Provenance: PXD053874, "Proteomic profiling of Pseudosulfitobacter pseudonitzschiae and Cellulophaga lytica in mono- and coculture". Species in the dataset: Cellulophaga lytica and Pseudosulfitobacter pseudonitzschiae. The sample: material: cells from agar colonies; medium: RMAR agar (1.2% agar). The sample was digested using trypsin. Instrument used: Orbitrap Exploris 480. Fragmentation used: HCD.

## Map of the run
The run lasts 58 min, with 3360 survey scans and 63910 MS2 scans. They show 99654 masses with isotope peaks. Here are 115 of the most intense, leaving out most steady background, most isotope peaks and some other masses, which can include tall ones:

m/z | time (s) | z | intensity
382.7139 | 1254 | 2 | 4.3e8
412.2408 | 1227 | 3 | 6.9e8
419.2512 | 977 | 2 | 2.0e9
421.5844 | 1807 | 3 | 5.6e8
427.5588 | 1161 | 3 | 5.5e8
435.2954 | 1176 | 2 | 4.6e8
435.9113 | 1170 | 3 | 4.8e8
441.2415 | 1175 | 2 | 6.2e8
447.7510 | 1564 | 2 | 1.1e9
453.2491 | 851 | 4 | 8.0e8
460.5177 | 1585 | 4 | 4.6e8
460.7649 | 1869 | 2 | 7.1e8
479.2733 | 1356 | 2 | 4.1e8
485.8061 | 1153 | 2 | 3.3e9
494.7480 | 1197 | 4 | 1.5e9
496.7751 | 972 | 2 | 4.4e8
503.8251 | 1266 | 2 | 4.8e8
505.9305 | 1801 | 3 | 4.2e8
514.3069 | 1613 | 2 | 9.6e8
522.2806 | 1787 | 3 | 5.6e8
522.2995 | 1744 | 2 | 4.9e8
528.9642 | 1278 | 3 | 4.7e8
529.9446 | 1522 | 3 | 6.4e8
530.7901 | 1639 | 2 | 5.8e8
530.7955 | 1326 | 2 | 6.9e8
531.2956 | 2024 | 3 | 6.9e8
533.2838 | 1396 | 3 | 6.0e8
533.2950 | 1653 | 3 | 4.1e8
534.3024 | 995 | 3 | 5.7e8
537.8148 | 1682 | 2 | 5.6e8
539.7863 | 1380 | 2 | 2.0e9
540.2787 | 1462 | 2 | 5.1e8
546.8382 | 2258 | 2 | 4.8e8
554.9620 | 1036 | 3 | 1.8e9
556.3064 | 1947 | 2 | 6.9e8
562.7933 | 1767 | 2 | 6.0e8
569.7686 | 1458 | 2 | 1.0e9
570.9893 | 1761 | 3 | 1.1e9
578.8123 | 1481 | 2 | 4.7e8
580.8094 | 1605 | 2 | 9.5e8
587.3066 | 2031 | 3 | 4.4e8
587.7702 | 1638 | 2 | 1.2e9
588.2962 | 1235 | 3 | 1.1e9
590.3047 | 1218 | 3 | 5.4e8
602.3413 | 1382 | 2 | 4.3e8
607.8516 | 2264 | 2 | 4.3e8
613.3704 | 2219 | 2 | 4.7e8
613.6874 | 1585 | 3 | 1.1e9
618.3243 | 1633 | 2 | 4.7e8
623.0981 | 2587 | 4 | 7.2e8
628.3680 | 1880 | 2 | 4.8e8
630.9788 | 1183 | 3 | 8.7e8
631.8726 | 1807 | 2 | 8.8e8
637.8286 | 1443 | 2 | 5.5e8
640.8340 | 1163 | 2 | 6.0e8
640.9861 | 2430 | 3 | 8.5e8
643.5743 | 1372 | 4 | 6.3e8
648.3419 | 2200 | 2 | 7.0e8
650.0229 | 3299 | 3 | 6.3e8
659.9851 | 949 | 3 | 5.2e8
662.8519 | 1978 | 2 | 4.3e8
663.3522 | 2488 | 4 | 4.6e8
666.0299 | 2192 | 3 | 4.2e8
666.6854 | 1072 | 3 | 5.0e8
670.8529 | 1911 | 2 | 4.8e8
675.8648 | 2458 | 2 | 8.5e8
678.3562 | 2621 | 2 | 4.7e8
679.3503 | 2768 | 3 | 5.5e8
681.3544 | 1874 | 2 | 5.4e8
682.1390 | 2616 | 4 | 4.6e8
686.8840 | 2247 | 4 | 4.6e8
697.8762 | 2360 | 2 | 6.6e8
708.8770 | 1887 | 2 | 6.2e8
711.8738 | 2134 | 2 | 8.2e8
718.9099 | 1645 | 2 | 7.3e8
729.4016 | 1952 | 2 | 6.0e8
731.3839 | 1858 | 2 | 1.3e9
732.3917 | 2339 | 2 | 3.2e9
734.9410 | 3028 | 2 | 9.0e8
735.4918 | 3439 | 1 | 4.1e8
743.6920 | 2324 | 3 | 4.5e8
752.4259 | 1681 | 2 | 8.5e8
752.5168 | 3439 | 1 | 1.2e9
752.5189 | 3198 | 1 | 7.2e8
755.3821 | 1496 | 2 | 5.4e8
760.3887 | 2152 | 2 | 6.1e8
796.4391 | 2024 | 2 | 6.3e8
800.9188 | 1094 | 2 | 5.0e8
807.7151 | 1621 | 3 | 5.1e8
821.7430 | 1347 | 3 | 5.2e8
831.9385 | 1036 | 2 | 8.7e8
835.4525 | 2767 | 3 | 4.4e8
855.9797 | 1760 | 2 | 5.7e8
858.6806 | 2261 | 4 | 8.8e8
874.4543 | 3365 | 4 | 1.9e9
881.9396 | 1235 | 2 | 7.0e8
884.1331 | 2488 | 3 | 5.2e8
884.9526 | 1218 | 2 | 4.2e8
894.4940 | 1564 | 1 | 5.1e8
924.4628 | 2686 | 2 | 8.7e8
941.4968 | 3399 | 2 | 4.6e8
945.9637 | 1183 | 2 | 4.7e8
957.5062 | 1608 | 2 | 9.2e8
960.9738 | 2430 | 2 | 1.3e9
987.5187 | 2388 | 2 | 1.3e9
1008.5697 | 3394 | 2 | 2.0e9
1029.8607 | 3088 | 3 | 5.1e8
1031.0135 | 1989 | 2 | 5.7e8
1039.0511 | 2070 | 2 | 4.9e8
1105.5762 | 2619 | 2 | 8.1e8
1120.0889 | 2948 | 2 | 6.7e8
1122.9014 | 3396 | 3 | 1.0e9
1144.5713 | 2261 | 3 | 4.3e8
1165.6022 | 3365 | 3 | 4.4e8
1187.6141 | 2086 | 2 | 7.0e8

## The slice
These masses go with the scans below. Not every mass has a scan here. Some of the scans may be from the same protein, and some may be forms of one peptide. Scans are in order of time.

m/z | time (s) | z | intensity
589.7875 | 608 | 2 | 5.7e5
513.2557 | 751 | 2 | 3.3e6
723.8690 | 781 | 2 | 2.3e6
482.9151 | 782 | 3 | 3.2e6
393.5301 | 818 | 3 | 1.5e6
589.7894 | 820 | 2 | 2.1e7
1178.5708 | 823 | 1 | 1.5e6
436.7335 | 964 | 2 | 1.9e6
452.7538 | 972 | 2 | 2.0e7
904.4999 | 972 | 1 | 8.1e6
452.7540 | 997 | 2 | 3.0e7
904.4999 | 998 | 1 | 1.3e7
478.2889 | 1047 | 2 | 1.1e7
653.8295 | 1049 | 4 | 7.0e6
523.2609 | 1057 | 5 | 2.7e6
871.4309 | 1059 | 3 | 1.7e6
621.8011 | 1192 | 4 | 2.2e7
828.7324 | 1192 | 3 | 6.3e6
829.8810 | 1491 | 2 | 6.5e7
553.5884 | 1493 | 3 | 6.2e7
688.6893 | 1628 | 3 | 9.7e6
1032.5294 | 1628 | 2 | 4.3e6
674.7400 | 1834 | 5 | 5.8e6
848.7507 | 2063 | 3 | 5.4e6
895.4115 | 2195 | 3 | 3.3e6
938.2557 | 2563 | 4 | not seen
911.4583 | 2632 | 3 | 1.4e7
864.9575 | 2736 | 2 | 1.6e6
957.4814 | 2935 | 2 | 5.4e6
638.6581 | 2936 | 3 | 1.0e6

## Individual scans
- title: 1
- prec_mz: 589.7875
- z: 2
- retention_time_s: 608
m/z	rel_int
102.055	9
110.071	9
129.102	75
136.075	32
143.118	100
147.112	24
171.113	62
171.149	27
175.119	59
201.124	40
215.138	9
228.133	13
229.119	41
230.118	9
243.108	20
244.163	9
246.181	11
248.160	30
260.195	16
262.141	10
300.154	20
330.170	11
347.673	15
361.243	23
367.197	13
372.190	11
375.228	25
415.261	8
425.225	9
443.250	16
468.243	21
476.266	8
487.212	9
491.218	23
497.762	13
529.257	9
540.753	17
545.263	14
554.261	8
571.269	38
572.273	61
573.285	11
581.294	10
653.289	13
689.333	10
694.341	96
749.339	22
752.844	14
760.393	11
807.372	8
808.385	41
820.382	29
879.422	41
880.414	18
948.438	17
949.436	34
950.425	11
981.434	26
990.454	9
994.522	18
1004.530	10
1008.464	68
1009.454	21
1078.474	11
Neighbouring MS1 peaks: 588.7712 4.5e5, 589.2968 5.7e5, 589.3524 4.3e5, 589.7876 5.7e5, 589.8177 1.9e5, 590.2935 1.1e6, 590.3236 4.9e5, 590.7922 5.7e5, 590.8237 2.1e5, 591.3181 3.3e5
Fragment annotation:
mz,ion
147.112,y1
367.197,y3
468.243,y4
694.341,y6
347.673,y6 2+
808.385,y7
879.422,y8
1008.464,y9
554.261,y10 2+
171.113,b2
300.154,b3
129.102,y1-H2O
990.454,y9-H2O
545.263,y10-H2O 2+
143.118,a2
102.055,E immonium
136.075,Y immonium
Match: AVEANPETYGK
Probability: 99%
Runners-up: none close
Protein: Peptidase M28 (Celly_3141, F0RE03)

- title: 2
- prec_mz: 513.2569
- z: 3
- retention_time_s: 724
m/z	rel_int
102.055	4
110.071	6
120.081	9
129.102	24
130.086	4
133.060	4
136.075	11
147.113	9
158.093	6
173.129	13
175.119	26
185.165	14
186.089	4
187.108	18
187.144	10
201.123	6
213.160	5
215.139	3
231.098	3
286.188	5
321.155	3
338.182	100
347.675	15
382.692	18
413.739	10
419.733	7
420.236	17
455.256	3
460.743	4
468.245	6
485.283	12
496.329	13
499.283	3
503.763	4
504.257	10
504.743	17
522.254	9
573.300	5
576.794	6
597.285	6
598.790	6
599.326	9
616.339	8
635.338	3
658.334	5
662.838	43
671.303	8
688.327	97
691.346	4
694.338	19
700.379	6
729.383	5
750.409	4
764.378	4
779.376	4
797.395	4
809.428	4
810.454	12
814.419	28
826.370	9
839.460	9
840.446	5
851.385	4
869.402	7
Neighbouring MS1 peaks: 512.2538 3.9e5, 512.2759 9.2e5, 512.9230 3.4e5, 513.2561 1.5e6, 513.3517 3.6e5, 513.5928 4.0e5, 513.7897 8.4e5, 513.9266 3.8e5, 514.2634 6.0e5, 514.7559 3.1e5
Fragment annotation:
mz,ion
147.113,y1
468.245,y4
597.285,y5
694.338,y6
347.675,y6 2+
504.743,y9 2+
231.098,b2
658.334,b6
729.383,b7
129.102,y1-H2O
130.086,y1-NH3
187.108,y2-NH3
321.155,b6-NH3 2+
102.055,E immonium
136.075,Y immonium
Match: TEKAVEANPETYGK via the M+1 peak
Probability: 95%
Runners-up: none close
Protein: Peptidase M28 (Celly_3141, F0RE03)

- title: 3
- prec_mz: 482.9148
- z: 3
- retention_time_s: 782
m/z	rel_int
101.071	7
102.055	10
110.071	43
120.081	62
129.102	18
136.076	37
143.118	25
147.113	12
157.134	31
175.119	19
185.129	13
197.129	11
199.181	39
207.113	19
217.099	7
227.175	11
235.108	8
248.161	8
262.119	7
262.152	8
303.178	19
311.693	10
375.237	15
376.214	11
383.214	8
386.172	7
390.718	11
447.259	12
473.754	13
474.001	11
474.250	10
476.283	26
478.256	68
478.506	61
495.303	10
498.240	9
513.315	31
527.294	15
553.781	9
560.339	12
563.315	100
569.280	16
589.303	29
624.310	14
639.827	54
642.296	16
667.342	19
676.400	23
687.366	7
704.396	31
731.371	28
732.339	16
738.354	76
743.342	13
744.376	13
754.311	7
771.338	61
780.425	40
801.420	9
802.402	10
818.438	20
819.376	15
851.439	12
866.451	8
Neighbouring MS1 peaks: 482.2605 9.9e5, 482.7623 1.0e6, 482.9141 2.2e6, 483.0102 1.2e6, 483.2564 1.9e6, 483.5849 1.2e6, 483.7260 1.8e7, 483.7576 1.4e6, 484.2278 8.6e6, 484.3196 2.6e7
Fragment annotation:
mz,ion
175.119,y1
262.152,y2
375.237,y3
476.283,y4
563.315,y5
676.400,y6
642.296,b6
771.338,b7
386.172,b7 2+
754.311,b7-NH3
743.342,a7
101.071,Q immonium
102.055,E immonium
Match: GGNREQEISTISR
Probability: 99%
Runners-up: none close
Protein: Replicative DNA helicase (Celly_2399, F0RH12)

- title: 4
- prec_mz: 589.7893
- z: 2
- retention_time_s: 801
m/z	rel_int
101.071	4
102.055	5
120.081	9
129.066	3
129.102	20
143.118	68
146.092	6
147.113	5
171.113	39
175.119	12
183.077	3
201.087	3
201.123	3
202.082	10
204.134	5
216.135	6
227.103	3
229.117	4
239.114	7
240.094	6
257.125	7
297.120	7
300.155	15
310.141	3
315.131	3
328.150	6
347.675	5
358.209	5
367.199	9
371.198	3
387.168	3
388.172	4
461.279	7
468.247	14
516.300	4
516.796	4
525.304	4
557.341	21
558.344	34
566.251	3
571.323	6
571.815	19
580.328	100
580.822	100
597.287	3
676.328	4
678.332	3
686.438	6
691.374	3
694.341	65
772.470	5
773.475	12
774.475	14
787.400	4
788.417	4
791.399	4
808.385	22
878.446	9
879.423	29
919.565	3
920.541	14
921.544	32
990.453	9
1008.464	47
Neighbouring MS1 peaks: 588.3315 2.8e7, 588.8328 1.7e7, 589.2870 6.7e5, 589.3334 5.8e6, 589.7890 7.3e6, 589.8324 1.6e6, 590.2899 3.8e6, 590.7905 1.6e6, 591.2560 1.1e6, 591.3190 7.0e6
Same precursor as scan 1, but 3 min later. Recurring here: that scan's y1, y3, y4, y6, y6 2+, y7, y8 and y9.
Fragment annotation:
mz,ion
147.113,y1
204.134,y2
367.199,y3
468.247,y4
597.287,y5
694.341,y6
347.675,y6 2+
808.385,y7
879.423,y8
1008.464,y9
171.113,b2
300.155,b3
129.102,y1-H2O
676.328,y6-H2O
990.453,y9-H2O
143.118,a2
297.120,internal EAN-H2O
310.141,internal PET-H2O
315.131,internal EAN
328.150,internal PET
102.055,E immonium
Match: AVEANPETYGK
Probability: 99%
Runners-up: none close
Protein: Peptidase M28 (Celly_3141, F0RE03)

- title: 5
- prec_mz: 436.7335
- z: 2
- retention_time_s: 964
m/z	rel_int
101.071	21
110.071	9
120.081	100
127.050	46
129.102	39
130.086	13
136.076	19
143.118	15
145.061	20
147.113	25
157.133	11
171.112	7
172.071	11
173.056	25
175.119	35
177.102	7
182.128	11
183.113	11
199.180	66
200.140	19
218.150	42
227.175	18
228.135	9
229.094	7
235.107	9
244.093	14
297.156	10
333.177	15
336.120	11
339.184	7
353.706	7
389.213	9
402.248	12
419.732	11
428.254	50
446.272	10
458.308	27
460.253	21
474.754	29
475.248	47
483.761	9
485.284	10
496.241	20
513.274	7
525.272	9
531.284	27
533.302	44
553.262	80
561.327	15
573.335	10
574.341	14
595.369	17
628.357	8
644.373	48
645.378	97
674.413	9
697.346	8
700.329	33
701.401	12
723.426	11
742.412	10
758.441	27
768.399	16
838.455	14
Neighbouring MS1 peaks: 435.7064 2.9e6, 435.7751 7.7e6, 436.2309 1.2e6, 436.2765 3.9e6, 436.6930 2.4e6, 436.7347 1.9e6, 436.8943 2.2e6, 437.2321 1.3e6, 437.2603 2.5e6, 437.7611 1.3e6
Fragment annotation:
mz,ion
175.119,y1
402.248,y3
531.284,y4
644.373,y5
701.401,y6
172.071,b2
229.094,b3
513.274,y4-H2O
Match: NGGLENIR
Probability: 90%
Runners-up: none close
Protein: Replicative DNA helicase (Celly_2399, F0RH12)
Looks chimeric with: GDFGYDAK, 2+, precursor 436.69. Ions: y1 147.113, b2 173.056, y2 218.150, y3 333.177, y4 496.241, y5 553.262, y6 700.329

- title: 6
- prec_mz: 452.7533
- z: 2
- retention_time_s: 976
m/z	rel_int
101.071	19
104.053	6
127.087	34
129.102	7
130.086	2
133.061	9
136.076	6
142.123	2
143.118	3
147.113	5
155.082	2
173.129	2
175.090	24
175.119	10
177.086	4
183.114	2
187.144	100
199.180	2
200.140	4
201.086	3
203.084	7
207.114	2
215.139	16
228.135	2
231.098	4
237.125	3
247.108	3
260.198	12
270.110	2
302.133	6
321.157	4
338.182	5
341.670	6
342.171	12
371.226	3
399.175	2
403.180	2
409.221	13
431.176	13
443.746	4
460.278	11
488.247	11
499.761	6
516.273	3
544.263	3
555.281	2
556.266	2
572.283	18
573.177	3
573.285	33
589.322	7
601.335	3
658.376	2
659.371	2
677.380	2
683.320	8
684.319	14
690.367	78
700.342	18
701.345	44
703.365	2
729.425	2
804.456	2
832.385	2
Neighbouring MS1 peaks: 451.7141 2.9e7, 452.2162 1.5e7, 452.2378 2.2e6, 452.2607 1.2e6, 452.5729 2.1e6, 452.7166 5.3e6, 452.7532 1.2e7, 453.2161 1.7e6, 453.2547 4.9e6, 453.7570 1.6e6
Fragment annotation:
mz,ion
147.113,y1
260.198,y2
460.278,y4
589.322,y5
690.367,y6
215.139,b2
516.273,b5
129.102,y1-H2O
130.086,y1-NH3
371.226,y3-H2O
187.144,a2
443.746,precursor-H2O 2+
201.086,internal EA
231.098,internal TE
302.133,internal TEA
431.176,internal TEAE
Match: TITEAELK
Probability: 99%
Runners-up: none close
Protein: Peptidase M28 (Celly_3141, F0RE03)

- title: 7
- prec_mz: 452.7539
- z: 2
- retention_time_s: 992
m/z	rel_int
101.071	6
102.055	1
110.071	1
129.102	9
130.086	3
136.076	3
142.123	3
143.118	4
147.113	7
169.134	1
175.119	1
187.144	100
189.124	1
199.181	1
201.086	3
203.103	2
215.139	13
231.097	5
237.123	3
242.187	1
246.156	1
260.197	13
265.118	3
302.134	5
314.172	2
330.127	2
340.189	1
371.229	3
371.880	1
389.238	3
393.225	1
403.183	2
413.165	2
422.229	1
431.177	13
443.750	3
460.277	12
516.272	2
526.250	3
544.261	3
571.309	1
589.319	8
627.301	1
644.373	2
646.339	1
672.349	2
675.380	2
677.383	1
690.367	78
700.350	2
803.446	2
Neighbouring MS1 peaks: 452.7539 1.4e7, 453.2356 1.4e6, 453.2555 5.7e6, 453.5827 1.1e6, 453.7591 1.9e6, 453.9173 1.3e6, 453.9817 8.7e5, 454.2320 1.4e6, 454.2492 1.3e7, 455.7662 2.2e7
The same precursor as scan 6 and at about the same time. Shared peaks include scan 6's b2, b5, y1, y2, y4, y5 and y6.
Fragment annotation:
mz,ion
147.113,y1
260.197,y2
389.238,y3
460.277,y4
589.319,y5
690.367,y6
803.446,y7
215.139,b2
516.272,b5
129.102,y1-H2O
130.086,y1-NH3
242.187,y2-H2O
371.229,y3-H2O
571.309,y5-H2O
393.225,y7-H2O 2+
627.301,b6-H2O
187.144,a2
443.750,precursor-H2O 2+
201.086,internal EA
203.103,internal TE-CO
231.097,internal TE
302.134,internal TEA
314.172,internal AEL
330.127,internal EAE
431.177,internal TEAE
102.055,E immonium
Match: TITEAELK
Probability: 99%
Runners-up: none close
Protein: Peptidase M28 (Celly_3141, F0RE03)

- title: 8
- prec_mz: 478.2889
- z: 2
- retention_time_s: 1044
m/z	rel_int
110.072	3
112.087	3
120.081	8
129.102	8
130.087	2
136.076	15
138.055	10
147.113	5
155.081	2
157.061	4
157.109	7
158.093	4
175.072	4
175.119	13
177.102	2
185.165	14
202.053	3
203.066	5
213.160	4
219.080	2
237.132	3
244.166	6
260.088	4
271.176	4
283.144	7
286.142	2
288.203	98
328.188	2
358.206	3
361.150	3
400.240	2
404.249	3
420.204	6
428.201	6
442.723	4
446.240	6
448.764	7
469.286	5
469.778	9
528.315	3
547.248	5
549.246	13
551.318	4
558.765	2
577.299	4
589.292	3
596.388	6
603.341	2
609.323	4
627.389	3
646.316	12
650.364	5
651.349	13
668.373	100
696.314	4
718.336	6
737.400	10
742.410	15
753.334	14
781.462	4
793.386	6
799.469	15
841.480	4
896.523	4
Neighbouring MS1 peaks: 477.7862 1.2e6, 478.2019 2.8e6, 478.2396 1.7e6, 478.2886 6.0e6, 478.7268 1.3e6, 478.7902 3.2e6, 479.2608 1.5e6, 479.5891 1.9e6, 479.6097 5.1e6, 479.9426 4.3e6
Fragment annotation:
mz,ion
175.119,y1
288.203,y2
603.341,y5
799.469,y7
400.240,y7 2+
668.373,b6
781.462,b7
157.109,y1-H2O
158.093,y1-NH3
271.176,y2-NH3
237.132,b2-NH3
650.364,b6-H2O
651.349,b6-NH3
469.286,precursor-H2O 2+
469.778,precursor-NH3 2+
185.165,internal VL-CO
213.160,internal VL
112.087,R-NH3 immonium
Match: RPVLSDLR
Probability: 99%
Runners-up: none close
Protein: Replicative DNA helicase (Celly_2399, F0RH12)
Looks chimeric with: SDGFEMNR, 2+, precursor 478.20. Ions: b2 203.066, b3 260.088, y3 420.204, y4 549.246, y5 696.314, y6 753.334

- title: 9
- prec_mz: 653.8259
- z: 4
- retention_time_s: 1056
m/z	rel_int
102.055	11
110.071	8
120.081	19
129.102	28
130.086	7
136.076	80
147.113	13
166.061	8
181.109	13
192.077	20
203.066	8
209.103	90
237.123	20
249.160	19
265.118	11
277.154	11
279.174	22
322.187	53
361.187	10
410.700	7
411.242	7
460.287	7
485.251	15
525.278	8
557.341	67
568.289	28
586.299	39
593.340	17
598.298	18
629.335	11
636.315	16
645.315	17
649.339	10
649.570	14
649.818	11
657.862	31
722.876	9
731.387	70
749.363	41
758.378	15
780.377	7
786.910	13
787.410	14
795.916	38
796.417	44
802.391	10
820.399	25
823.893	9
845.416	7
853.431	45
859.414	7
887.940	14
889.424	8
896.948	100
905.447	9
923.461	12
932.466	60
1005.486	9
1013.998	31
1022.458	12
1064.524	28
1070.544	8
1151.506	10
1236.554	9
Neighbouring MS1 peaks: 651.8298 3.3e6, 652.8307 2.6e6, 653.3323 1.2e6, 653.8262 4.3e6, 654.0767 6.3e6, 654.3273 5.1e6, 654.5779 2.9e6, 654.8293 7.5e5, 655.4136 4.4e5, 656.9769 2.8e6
Fragment annotation:
mz,ion
147.113,y1
460.287,y4
557.341,y5
279.174,y5 2+
593.340,y11 2+
657.862,y12 2+
795.916,y14 2+
853.431,y15 2+
896.948,y16 2+
598.298,y16 3+
932.466,y17 2+
1013.998,y18 2+
1064.524,y19 2+
209.103,b2
322.187,b3
485.251,b4
586.299,b5
749.363,b6
820.399,b7
410.700,b7 2+
1022.458,b9
1151.506,b10
129.102,y1-H2O
130.086,y1-NH3
722.876,y13-NH3 2+
786.910,y14-H2O 2+
787.410,y14-NH3 2+
887.940,y16-H2O 2+
923.461,y17-H2O 2+
1005.486,y18-NH3 2+
568.289,b5-H2O
802.391,b7-H2O
889.424,b8-H2O
181.109,a2
649.570,precursor-NH3 4+
203.066,internal SD
237.123,internal YT-CO
249.160,internal LY-CO
265.118,internal YT
277.154,internal LY
102.055,E immonium
110.071,H immonium
120.081,F immonium
136.076,Y immonium
649.818,precursor-NH3 4+ isotope
796.417,y14 2+ isotope
Match: AHLYTYASDEFEGRETGKPGQKK
Probability: 99%
Runners-up: none close
Protein: Peptidase M28 (Celly_3141, F0RE03)

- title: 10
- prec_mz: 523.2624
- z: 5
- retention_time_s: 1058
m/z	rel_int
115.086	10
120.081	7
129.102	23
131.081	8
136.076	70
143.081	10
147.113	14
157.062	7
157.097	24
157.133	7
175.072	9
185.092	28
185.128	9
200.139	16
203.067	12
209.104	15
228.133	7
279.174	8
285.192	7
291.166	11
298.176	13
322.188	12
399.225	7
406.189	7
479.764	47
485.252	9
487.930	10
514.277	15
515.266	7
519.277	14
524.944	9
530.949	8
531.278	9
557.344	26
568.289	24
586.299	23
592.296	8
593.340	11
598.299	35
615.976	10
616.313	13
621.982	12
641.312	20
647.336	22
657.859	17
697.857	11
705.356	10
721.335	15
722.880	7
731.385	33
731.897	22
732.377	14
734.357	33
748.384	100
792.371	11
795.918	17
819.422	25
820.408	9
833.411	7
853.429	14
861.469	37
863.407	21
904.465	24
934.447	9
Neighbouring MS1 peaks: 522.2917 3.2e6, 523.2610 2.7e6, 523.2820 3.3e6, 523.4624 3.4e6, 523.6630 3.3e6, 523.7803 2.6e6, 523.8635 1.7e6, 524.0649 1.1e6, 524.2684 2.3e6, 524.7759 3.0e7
Same neutral mass as scan 9, in a different charge state and at about the same time. The peaks in common include scan 9's y1, y5, y5 2+, y11 2+, y12 2+, y14 2+, y15 2+ and y16 3+.
Fragment annotation:
mz,ion
147.113,y1
557.344,y5
279.174,y5 2+
593.340,y11 2+
657.859,y12 2+
487.930,y13 3+
795.918,y14 2+
530.949,y14 3+
853.429,y15 2+
598.299,y16 3+
621.982,y17 3+
209.104,b2
322.188,b3
485.252,b4
586.299,b5
820.408,b7
129.102,y1-H2O
722.880,y13-NH3 2+
568.289,b5-H2O
515.266,internal HLYT
120.081,F immonium
136.076,Y immonium
531.278,y14 3+ isotope
Match: AHLYTYASDEFEGRETGKPGQKK
Probability: 99%
Runners-up: none close
Protein: Peptidase M28 (Celly_3141, F0RE03)
Looks chimeric with: SPITQIDGSK, 2+, precursor 523.28. Ions: b2 185.092, y3 291.166, b3 298.176, b4 399.225, y5 519.277, y6 647.336, y7 748.384, y8 861.469

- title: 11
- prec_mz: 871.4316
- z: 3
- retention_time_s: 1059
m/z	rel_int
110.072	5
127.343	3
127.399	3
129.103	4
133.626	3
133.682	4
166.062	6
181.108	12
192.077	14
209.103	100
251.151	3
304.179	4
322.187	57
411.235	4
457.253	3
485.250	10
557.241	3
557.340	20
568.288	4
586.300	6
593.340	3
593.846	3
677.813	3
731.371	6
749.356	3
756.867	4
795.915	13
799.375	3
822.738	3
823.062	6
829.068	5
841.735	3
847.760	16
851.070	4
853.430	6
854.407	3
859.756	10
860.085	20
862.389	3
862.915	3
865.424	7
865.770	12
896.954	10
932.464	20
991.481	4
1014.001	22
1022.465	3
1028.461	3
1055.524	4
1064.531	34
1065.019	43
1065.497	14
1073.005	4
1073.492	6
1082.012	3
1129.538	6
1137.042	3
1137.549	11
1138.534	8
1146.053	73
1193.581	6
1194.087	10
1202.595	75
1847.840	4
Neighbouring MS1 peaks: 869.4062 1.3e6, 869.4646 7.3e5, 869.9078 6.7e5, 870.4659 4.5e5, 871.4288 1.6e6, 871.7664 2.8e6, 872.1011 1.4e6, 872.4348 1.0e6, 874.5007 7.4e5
Same neutral mass as scan 9, in a different charge state and at about the same time. Recurring here: that scan's y5, y11 2+, y14 2+, y15 2+, y16 2+, y17 2+, y18 2+ and y19 2+.
Fragment annotation:
mz,ion
557.340,y5
593.340,y11 2+
795.915,y14 2+
853.430,y15 2+
896.954,y16 2+
932.464,y17 2+
1014.001,y18 2+
1064.531,y19 2+
1146.053,y20 2+
1202.595,y21 2+
209.103,b2
322.187,b3
485.250,b4
586.300,b5
749.356,b6
1022.465,b9
129.103,y1-H2O
1055.524,y19-H2O 2+
1137.042,y20-H2O 2+
1137.549,y20-NH3 2+
1193.581,y21-H2O 2+
1194.087,y21-NH3 2+
304.179,b3-H2O
568.288,b5-H2O
181.108,a2
457.253,a4
865.424,precursor-H2O 3+
251.151,internal HL
411.235,internal KPGQ
110.072,H immonium
593.846,y11 2+ isotope
Match: AHLYTYASDEFEGRETGKPGQKK
Probability: 90%
Runners-up: none close
Protein: Peptidase M28 (Celly_3141, F0RE03)

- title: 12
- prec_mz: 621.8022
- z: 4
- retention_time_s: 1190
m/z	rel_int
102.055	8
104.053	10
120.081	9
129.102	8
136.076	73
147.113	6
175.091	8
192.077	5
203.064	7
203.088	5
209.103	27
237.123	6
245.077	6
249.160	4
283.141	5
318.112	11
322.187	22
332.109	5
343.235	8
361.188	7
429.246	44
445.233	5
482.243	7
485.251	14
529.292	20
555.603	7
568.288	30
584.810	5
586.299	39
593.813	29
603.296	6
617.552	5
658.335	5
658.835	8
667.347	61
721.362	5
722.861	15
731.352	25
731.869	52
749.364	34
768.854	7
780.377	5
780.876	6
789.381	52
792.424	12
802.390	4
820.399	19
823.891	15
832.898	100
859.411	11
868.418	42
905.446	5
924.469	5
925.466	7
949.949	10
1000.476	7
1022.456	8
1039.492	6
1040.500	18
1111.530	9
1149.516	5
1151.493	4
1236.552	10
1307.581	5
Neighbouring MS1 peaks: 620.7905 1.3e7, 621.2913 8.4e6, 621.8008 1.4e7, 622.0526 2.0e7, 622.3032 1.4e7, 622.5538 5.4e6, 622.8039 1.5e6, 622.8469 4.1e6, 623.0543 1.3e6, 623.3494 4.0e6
Against scan 11, the neutral mass is about 128.09 Da lighter. Recurring here: that scan's b2, b3, b4, b5, b6 and b9. Moved by the same mass, divided by the ion's charge: that scan's y5 to 429.246 (y4 here), y11 2+ to 529.292 (y10 2+ here), y14 2+ to 731.869 (y13 2+ here), y15 2+ to 789.381 (y14 2+ here), y16 2+ to 832.898 (y15 2+ here).
Fragment annotation:
mz,ion
147.113,y1
429.246,y4
529.292,y10 2+
593.813,y11 2+
667.347,y12 2+
445.233,y12 3+
731.869,y13 2+
789.381,y14 2+
832.898,y15 2+
555.603,y15 3+
868.418,y16 2+
949.949,y17 2+
1000.476,y18 2+
209.103,b2
322.187,b3
485.251,b4
586.299,b5
749.364,b6
820.399,b7
1022.456,b9
1151.493,b10
129.102,y1-H2O
584.810,y11-H2O 2+
658.335,y12-H2O 2+
658.835,y12-NH3 2+
722.861,y13-H2O 2+
780.377,y14-H2O 2+
780.876,y14-NH3 2+
823.891,y15-H2O 2+
859.411,y16-H2O 2+
568.288,b5-H2O
731.352,b6-H2O
802.390,b7-H2O
203.064,internal SD
245.077,internal DE
283.141,internal PGQ
332.109,internal SDE
102.055,E immonium
120.081,F immonium
136.076,Y immonium
Match: AHLYTYASDEFEGRETGKPGQK
Probability: 99%
Runners-up: none close
Protein: Peptidase M28 (Celly_3141, F0RE03)

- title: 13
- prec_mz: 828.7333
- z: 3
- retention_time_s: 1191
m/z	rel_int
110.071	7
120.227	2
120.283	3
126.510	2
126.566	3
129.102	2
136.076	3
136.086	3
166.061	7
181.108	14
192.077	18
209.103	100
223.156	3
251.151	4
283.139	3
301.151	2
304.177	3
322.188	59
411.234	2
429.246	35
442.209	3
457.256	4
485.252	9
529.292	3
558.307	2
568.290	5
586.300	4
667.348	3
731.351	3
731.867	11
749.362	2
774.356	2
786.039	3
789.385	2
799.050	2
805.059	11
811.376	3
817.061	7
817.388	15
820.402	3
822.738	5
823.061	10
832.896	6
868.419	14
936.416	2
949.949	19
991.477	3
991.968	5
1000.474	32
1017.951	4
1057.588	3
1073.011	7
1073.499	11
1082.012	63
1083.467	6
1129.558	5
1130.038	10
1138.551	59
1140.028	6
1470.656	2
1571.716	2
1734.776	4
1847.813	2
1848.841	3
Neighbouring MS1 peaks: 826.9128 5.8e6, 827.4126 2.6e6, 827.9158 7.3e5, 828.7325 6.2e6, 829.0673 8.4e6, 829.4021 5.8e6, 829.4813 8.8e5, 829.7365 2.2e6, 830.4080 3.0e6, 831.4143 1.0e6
The same neutral mass as scan 12, at another charge and at about the same time. Shared peaks include that scan's y10 2+, y12 2+, y13 2+, y14 2+, y15 2+, y16 2+, y17 2+ and y18 2+.
Fragment annotation:
mz,ion
429.246,y4
529.292,y10 2+
667.348,y12 2+
731.867,y13 2+
789.385,y14 2+
832.896,y15 2+
868.419,y16 2+
949.949,y17 2+
1000.474,y18 2+
1082.012,y19 2+
1138.551,y20 2+
805.059,y21 3+
209.103,b2
322.188,b3
485.252,b4
586.300,b5
749.362,b6
820.402,b7
129.102,y1-H2O
411.234,y4-H2O
991.477,y18-H2O 2+
991.968,y18-NH3 2+
1073.499,y19-NH3 2+
1130.038,y20-NH3 2+
304.177,b3-H2O
568.290,b5-H2O
731.351,b6-H2O
181.108,a2
457.256,a4
558.307,a5
823.061,precursor-NH3 3+
223.156,internal HL-CO
251.151,internal HL
283.139,internal PGQ
110.071,H immonium
136.076,Y immonium
Match: AHLYTYASDEFEGRETGKPGQK
Probability: 99%
Runners-up: none close
Protein: Peptidase M28 (Celly_3141, F0RE03)

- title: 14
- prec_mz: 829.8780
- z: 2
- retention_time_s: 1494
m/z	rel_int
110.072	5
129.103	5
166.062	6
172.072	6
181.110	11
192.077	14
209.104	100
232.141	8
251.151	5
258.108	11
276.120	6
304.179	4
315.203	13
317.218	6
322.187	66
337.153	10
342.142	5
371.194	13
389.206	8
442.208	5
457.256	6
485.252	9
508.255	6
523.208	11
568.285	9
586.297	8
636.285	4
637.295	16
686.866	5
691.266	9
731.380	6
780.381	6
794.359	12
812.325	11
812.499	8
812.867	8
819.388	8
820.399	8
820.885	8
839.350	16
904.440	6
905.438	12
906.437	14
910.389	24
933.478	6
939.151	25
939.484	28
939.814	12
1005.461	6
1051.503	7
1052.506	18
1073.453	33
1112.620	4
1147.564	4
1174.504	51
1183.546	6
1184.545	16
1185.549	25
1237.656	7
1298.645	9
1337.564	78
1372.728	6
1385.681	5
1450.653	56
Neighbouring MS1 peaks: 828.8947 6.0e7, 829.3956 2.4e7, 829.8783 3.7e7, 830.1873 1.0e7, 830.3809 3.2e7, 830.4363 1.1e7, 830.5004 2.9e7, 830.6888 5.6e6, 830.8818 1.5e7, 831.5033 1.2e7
Compared with scan 13, this peptide measures about 825.44 Da lighter. Shared peaks include scan 13's b2, b3, b4, b5 and b7.
Fragment annotation:
mz,ion
232.141,y2
508.255,y4
637.295,y5
839.350,y7
910.389,y8
1073.453,y9
1174.504,y10
1337.564,y11
1450.653,y12
794.359,y13 2+
209.104,b2
322.187,b3
485.252,b4
586.297,b5
820.399,b7
304.179,b3-H2O
568.285,b5-H2O
181.110,a2
457.256,a4
251.151,internal HL
110.072,H immonium
Match: AHLYTYASDEFEGR
Probability: 99%
Runners-up: none close
Protein: Peptidase M28 (Celly_3141, F0RE03)

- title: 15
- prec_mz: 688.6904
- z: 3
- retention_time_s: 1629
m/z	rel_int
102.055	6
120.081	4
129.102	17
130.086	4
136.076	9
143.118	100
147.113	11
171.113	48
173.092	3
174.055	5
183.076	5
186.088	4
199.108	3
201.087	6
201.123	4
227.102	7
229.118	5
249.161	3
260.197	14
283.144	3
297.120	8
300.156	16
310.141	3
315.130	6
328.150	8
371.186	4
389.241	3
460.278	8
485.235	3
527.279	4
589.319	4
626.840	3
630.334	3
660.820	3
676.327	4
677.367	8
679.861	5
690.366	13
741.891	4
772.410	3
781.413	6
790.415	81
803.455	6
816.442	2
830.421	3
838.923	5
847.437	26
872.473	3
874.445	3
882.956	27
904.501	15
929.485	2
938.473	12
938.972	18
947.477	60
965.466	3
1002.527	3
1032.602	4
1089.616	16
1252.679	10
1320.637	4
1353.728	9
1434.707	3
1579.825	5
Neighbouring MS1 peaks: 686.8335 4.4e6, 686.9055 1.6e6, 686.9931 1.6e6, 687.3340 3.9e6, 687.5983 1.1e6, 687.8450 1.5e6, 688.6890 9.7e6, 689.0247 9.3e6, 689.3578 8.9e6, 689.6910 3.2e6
Compared with scan 4, the neutral mass is about 885.49 Da heavier. The peaks in common include that scan's b2, b3 and y1. Shifted by that mass, divided by the ion's charge: that scan's y2 to 1089.616 (y10 here), y3 to 1252.679 (y11 here), y4 to 1353.728 (y12 here), y6 to 1579.825 (y14 here), y6 2+ to 790.415 (y14 2+ here).
Fragment annotation:
mz,ion
147.113,y1
260.197,y2
389.241,y3
460.278,y4
589.319,y5
690.366,y6
803.455,y7
904.501,y8
1032.602,y9
1089.616,y10
1252.679,y11
626.840,y11 2+
1353.728,y12
677.367,y12 2+
741.891,y13 2+
1579.825,y14
790.415,y14 2+
847.437,y15 2+
882.956,y16 2+
947.477,y17 2+
171.113,b2
300.156,b3
485.235,b5
129.102,y1-H2O
130.086,y1-NH3
781.413,y14-H2O 2+
838.923,y15-NH3 2+
874.445,y16-NH3 2+
938.473,y17-H2O 2+
938.972,y17-NH3 2+
143.118,a2
173.092,internal EA-CO
183.076,internal EA-H2O
186.088,internal AN
199.108,internal PE-CO
201.087,internal EA
201.123,internal VE-CO
227.102,internal PE
229.118,internal VE
297.120,internal EAN-H2O
310.141,internal PET-H2O
315.130,internal EAN
328.150,internal PET
676.327,internal PETYGK
102.055,E immonium
136.076,Y immonium
Match: AVEANPETYGKTITEAELK
Probability: 99%
Runners-up: none close
Protein: Peptidase M28 (Celly_3141, F0RE03)

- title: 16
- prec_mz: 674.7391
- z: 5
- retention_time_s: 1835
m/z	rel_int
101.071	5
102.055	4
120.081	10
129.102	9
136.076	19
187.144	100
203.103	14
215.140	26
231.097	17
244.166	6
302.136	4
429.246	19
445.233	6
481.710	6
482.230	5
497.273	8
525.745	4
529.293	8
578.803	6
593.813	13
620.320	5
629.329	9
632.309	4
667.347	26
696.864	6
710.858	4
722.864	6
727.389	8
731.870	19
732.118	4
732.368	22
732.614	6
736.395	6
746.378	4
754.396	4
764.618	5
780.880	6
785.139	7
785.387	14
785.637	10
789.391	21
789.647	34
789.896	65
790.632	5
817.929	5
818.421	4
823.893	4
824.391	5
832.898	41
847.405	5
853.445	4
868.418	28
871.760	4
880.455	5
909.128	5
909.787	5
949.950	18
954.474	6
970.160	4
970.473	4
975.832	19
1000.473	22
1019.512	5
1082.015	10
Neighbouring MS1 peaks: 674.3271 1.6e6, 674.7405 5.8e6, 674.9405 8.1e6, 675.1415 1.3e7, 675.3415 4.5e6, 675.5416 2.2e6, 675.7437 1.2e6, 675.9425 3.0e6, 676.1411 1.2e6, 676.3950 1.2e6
Relative to scan 12, this peptide measures about 885.48 Da heavier. Shared peaks include that scan's y11 2+, y12 2+, y13 2+, y14 2+, y15 2+, y16 2+, y17 2+ and y18 2+.
Fragment annotation:
mz,ion
429.246,y4
529.293,y10 2+
593.813,y11 2+
667.347,y12 2+
731.870,y13 2+
789.391,y14 2+
832.898,y15 2+
868.418,y16 2+
949.950,y17 2+
1000.473,y18 2+
1082.015,y19 2+
909.128,y24 3+
215.140,b2
445.233,b4
736.395,b13 2+
817.929,b14 2+
853.445,b15 2+
954.474,b17 2+
129.102,y1-H2O
722.864,y13-H2O 2+
823.893,y15-H2O 2+
824.391,y15-NH3 2+
727.389,b13-H2O 2+
187.144,a2
203.103,internal TE-CO
231.097,internal TE
302.136,internal TEA
101.071,Q immonium
102.055,E immonium
120.081,F immonium
136.076,Y immonium
732.368,y13 2+ isotope
Match: TITEAELKAHLYTYASDEFEGRETGKPGQK
Probability: 90%
Runners-up: none close
Protein: Peptidase M28 (Celly_3141, F0RE03)

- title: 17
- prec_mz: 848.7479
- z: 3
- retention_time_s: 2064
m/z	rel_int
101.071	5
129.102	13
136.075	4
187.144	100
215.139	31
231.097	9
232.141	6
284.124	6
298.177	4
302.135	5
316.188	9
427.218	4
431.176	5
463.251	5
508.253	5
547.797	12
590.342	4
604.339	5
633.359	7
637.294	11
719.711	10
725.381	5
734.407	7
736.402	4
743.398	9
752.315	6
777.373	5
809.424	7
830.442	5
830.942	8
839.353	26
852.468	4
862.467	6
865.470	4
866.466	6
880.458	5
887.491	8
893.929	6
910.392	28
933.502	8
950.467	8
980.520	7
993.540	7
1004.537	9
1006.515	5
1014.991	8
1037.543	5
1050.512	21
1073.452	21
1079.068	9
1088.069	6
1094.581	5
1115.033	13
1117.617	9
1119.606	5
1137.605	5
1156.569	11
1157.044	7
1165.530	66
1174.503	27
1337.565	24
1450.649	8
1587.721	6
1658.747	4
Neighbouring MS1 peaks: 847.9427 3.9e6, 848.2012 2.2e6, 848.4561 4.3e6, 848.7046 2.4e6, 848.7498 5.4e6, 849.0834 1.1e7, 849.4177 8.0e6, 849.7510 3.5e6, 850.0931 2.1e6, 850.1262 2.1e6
Compared with scan 14, the neutral mass is about 885.48 Da heavier. The peaks in common include that scan's y4, y5, y7, y8, y9, y10, y11 and y12. Shifted by that mass: scan 14's b2 to 1094.581 (b10 here).
Fragment annotation:
mz,ion
232.141,y2
508.253,y4
637.294,y5
752.315,y6
839.353,y7
910.392,y8
1073.452,y9
1174.503,y10
1337.565,y11
1450.649,y12
1587.721,y13
1658.747,y14
893.929,y15 2+
950.467,y16 2+
1014.991,y17 2+
1050.512,y18 2+
1115.033,y19 2+
777.373,y20 3+
215.139,b2
316.188,b3
1094.581,b10
547.797,b10 2+
604.339,b11 2+
736.402,b13 2+
1157.044,b20 2+
298.177,b3-H2O
427.218,b4-H2O
809.424,b14-NH3 2+
187.144,a2
231.097,internal TE
284.124,internal TEA-H2O
302.135,internal TEA
431.176,internal TEAE
136.075,Y immonium
Match: TITEAELKAHLYTYASDEFEGR
Probability: 99%
Runners-up: none close
Protein: Peptidase M28 (Celly_3141, F0RE03)

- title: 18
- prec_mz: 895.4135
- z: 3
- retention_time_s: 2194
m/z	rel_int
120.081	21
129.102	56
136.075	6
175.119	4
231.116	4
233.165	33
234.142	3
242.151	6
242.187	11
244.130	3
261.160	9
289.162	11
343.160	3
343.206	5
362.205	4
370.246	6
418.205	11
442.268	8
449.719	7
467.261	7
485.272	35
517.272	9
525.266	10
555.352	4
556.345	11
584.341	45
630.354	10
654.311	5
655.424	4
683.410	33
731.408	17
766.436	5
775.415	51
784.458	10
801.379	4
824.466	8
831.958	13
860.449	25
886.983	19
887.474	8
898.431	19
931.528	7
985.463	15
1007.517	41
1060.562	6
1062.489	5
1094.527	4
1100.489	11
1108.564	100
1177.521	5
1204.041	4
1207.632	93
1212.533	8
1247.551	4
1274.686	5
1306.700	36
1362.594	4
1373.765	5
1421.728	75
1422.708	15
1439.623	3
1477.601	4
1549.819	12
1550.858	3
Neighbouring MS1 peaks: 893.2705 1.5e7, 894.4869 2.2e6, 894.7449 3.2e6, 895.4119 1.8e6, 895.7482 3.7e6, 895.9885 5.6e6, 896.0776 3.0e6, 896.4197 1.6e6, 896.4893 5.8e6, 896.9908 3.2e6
Fragment annotation:
mz,ion
234.142,y2
362.205,y3
525.266,y4
654.311,y5
801.379,y6
898.431,y7
449.719,y7 2+
985.463,y8
1100.489,y9
1247.551,y10
1362.594,y11
1477.601,y12
1212.533,y21 2+
261.160,b2
1094.527,b10
129.102,y1-H2O
233.165,a2
343.160,internal DNL
120.081,F immonium
136.075,Y immonium
Match: FIGSQGKFDNLDDFDSPFEYQSK
Probability: 99%
Runners-up: none close
Protein: Replicative DNA helicase (Celly_2399, F0RH12)
Looks chimeric with: GAIKDVVTFETLVENR, 2+, precursor 895.99. Ions: y1 175.119, b3 242.151, y2 289.162, b4 370.246, y3 418.205, b5 485.272, y4 517.272, b6 584.341, y5 630.354, b7 683.410, y6 731.408, b8 784.458, y7 860.449, b9 931.528, y8 1007.517, b10 1060.562, y9 1108.564, y10 1207.632, y11 1306.700, b13 1373.765, y12 1421.728, y13 1549.819

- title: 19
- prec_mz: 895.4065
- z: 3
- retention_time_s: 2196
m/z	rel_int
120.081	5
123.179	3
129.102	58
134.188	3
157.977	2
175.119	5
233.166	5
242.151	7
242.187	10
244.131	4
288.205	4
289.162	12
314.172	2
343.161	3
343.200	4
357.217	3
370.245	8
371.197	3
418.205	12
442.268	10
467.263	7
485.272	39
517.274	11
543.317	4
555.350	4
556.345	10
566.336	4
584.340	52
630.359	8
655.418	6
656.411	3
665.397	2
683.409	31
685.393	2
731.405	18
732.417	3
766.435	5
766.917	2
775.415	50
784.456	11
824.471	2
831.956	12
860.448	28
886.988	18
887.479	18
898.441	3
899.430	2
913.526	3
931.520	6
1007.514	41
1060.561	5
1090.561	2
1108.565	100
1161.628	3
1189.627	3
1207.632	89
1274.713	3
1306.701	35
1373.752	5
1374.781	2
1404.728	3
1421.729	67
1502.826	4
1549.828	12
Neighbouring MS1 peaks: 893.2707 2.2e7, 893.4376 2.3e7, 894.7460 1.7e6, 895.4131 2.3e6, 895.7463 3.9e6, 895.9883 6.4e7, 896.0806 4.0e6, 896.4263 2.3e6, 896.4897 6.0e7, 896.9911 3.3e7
Fragment annotation:
mz,ion
898.441,y7
1207.632,b11
129.102,y1-H2O
233.166,a2
120.081,F immonium
Match: FIGSQGKFDNLDDFDSPFEYQSK
Probability: 60%
Runners-up: none of these, probability 40%
Protein: Replicative DNA helicase (Celly_2399, F0RH12), if the peptide is right
Looks chimeric with: GAIKDVVTFETLVENR, 2+, precursor 895.99. Ions: y1 175.119, b3 242.151, y2 289.162, b4 370.245, y3 418.205, b5 485.272, y4 517.274, b6 584.340, y5 630.359, b7 683.409, y6 731.405, b8 784.456, y7 860.448, b9 931.520, y8 1007.514, b10 1060.561, y9 1108.565, y11 1306.701, y12 1421.729, y13 1549.828

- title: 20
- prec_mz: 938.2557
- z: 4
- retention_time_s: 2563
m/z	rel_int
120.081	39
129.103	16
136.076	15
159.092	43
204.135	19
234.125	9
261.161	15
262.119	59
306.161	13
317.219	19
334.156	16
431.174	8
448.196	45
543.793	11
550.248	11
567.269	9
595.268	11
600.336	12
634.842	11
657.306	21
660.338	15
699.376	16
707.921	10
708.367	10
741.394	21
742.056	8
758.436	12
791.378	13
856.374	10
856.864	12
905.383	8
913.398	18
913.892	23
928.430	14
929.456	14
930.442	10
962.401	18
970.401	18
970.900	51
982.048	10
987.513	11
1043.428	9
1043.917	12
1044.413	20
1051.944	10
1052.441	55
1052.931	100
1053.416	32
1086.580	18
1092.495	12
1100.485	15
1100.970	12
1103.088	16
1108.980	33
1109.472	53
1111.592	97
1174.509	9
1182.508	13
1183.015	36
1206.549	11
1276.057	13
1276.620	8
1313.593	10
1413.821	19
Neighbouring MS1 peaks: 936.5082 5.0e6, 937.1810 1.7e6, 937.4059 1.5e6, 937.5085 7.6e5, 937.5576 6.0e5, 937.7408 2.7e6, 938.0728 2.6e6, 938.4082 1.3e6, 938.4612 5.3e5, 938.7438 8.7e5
Fragment annotation: nothing assigned
Match: none found

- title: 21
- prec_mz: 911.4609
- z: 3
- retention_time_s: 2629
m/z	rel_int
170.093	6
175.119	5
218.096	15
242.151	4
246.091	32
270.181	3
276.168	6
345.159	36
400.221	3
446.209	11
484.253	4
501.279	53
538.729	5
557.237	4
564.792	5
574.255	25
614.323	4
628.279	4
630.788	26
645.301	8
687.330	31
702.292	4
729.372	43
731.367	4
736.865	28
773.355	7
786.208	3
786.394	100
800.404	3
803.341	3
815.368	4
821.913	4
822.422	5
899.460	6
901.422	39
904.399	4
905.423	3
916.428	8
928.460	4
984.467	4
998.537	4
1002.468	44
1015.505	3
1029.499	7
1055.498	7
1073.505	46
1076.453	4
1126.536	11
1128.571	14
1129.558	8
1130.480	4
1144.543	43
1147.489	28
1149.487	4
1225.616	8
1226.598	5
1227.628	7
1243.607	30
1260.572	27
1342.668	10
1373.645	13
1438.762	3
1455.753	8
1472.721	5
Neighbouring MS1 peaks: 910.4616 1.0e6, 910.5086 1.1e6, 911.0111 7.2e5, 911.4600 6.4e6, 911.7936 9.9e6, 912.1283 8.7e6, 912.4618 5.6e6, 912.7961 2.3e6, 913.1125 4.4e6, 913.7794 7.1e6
Fragment annotation: nothing assigned
Match: no peptide assigned

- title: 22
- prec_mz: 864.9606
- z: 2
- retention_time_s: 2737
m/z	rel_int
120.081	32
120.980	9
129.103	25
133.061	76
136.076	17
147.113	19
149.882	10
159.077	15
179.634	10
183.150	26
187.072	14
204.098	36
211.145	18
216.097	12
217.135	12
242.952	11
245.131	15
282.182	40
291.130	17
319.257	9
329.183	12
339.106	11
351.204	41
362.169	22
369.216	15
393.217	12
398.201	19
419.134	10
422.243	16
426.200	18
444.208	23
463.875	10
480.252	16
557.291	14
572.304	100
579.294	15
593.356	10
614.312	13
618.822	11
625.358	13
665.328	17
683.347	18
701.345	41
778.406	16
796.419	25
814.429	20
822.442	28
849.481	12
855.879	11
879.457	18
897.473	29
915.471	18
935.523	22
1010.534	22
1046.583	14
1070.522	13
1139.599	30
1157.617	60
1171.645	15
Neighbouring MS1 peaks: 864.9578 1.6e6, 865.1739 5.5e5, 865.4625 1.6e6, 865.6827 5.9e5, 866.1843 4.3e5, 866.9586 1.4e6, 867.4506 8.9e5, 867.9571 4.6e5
Fragment annotation: nothing assigned
Match: no peptide assigned

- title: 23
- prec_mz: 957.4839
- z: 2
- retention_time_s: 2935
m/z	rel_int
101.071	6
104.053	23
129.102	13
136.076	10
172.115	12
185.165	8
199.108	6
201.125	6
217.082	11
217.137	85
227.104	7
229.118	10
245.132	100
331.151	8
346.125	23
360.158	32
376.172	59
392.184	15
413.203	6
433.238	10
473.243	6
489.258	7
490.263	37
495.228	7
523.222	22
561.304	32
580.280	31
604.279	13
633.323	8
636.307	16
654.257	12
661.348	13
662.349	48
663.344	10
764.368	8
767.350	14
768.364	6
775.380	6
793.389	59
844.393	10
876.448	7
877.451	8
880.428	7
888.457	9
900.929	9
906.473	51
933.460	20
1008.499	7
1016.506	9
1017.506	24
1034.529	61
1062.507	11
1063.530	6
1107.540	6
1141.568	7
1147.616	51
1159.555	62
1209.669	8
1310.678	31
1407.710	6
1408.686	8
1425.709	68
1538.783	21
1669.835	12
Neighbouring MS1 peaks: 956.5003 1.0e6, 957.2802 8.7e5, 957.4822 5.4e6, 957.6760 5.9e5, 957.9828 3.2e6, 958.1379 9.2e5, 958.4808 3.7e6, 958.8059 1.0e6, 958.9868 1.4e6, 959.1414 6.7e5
Fragment annotation:
mz,ion
433.238,y4
490.263,y5
561.304,y6
662.349,y7
793.389,y8
906.473,y9
1034.529,y10
1147.616,y11
1310.678,y12
1425.709,y13
1538.783,y14
1669.835,y15
245.132,b2
376.172,b3
489.258,b4
604.279,b5
767.350,b6
880.428,b7
1008.499,b8
129.102,y1-H2O
775.380,y8-H2O
888.457,y9-H2O
1017.506,y10-NH3
1407.710,y13-H2O
1408.686,y13-NH3
217.137,a2
201.125,internal ID-CO
229.118,internal ID
360.158,internal MID
392.184,internal IDY
473.243,internal IMID
523.222,internal MIDY
101.071,Q immonium
104.053,M immonium
136.076,Y immonium
Match: MIMIDYLQLMTAGGTQK
Probability: 99%
Runners-up: none close
Protein: Replicative DNA helicase (Celly_2399, F0RH12)

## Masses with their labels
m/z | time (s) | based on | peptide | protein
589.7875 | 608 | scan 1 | AVEANPETYGK | Peptidase M28 (F0RE03)
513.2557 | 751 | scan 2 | TEKAVEANPETYGK via the M+1 peak | Peptidase M28 (F0RE03)
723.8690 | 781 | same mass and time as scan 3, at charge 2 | GGNREQEISTISR | Replicative DNA helicase (F0RH12)
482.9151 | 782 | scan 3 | GGNREQEISTISR | Replicative DNA helicase (F0RH12)
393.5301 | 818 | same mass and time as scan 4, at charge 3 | AVEANPETYGK | Peptidase M28 (F0RE03)
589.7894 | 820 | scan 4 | AVEANPETYGK | Peptidase M28 (F0RE03)
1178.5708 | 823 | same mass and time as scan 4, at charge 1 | AVEANPETYGK | Peptidase M28 (F0RE03)
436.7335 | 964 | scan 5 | NGGLENIR | Replicative DNA helicase (F0RH12)
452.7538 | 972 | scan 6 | TITEAELK | Peptidase M28 (F0RE03)
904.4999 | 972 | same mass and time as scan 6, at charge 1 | TITEAELK | Peptidase M28 (F0RE03)
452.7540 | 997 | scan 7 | TITEAELK | Peptidase M28 (F0RE03)
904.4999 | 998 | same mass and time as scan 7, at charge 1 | TITEAELK | Peptidase M28 (F0RE03)
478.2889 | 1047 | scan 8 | RPVLSDLR | Replicative DNA helicase (F0RH12)
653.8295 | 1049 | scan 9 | AHLYTYASDEFEGRETGKPGQKK | Peptidase M28 (F0RE03)
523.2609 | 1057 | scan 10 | AHLYTYASDEFEGRETGKPGQKK | Peptidase M28 (F0RE03)
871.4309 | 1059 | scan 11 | AHLYTYASDEFEGRETGKPGQKK | Peptidase M28 (F0RE03)
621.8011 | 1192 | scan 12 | AHLYTYASDEFEGRETGKPGQK | Peptidase M28 (F0RE03)
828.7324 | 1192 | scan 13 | AHLYTYASDEFEGRETGKPGQK | Peptidase M28 (F0RE03)
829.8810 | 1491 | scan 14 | AHLYTYASDEFEGR | Peptidase M28 (F0RE03)
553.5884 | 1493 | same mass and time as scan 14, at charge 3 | AHLYTYASDEFEGR | Peptidase M28 (F0RE03)
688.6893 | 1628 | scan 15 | AVEANPETYGKTITEAELK | Peptidase M28 (F0RE03)
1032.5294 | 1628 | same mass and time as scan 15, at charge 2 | AVEANPETYGKTITEAELK | Peptidase M28 (F0RE03)
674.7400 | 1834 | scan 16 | TITEAELKAHLYTYASDEFEGRETGKPGQK | Peptidase M28 (F0RE03)
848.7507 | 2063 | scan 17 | TITEAELKAHLYTYASDEFEGR | Peptidase M28 (F0RE03)
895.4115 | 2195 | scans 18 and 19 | FIGSQGKFDNLDDFDSPFEYQSK | Replicative DNA helicase (F0RH12)
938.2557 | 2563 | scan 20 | unknown | -
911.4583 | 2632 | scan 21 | unknown | -
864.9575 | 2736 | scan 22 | unknown | -
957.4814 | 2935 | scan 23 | MIMIDYLQLMTAGGTQK | Replicative DNA helicase (F0RH12)
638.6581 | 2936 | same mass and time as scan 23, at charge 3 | MIMIDYLQLMTAGGTQK | Replicative DNA helicase (F0RH12)

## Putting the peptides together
- Scans 1, 2, 4, 6, 7, 9, 10, 11, 12, 13, 14, 15, 16 and 17: 9 peptides of Peptidase M28 (Celly_3141, F0RE03). These scans cover residues 27-71 of its 520 residues.
- Scans 3, 5, 8, 18 and 23: 5 peptides of Replicative DNA helicase (Celly_2399, F0RH12). These scans cover residues 337-366, 397-404, 451-458 and 461-483 of its 522 residues. Scan 19 may belong here too.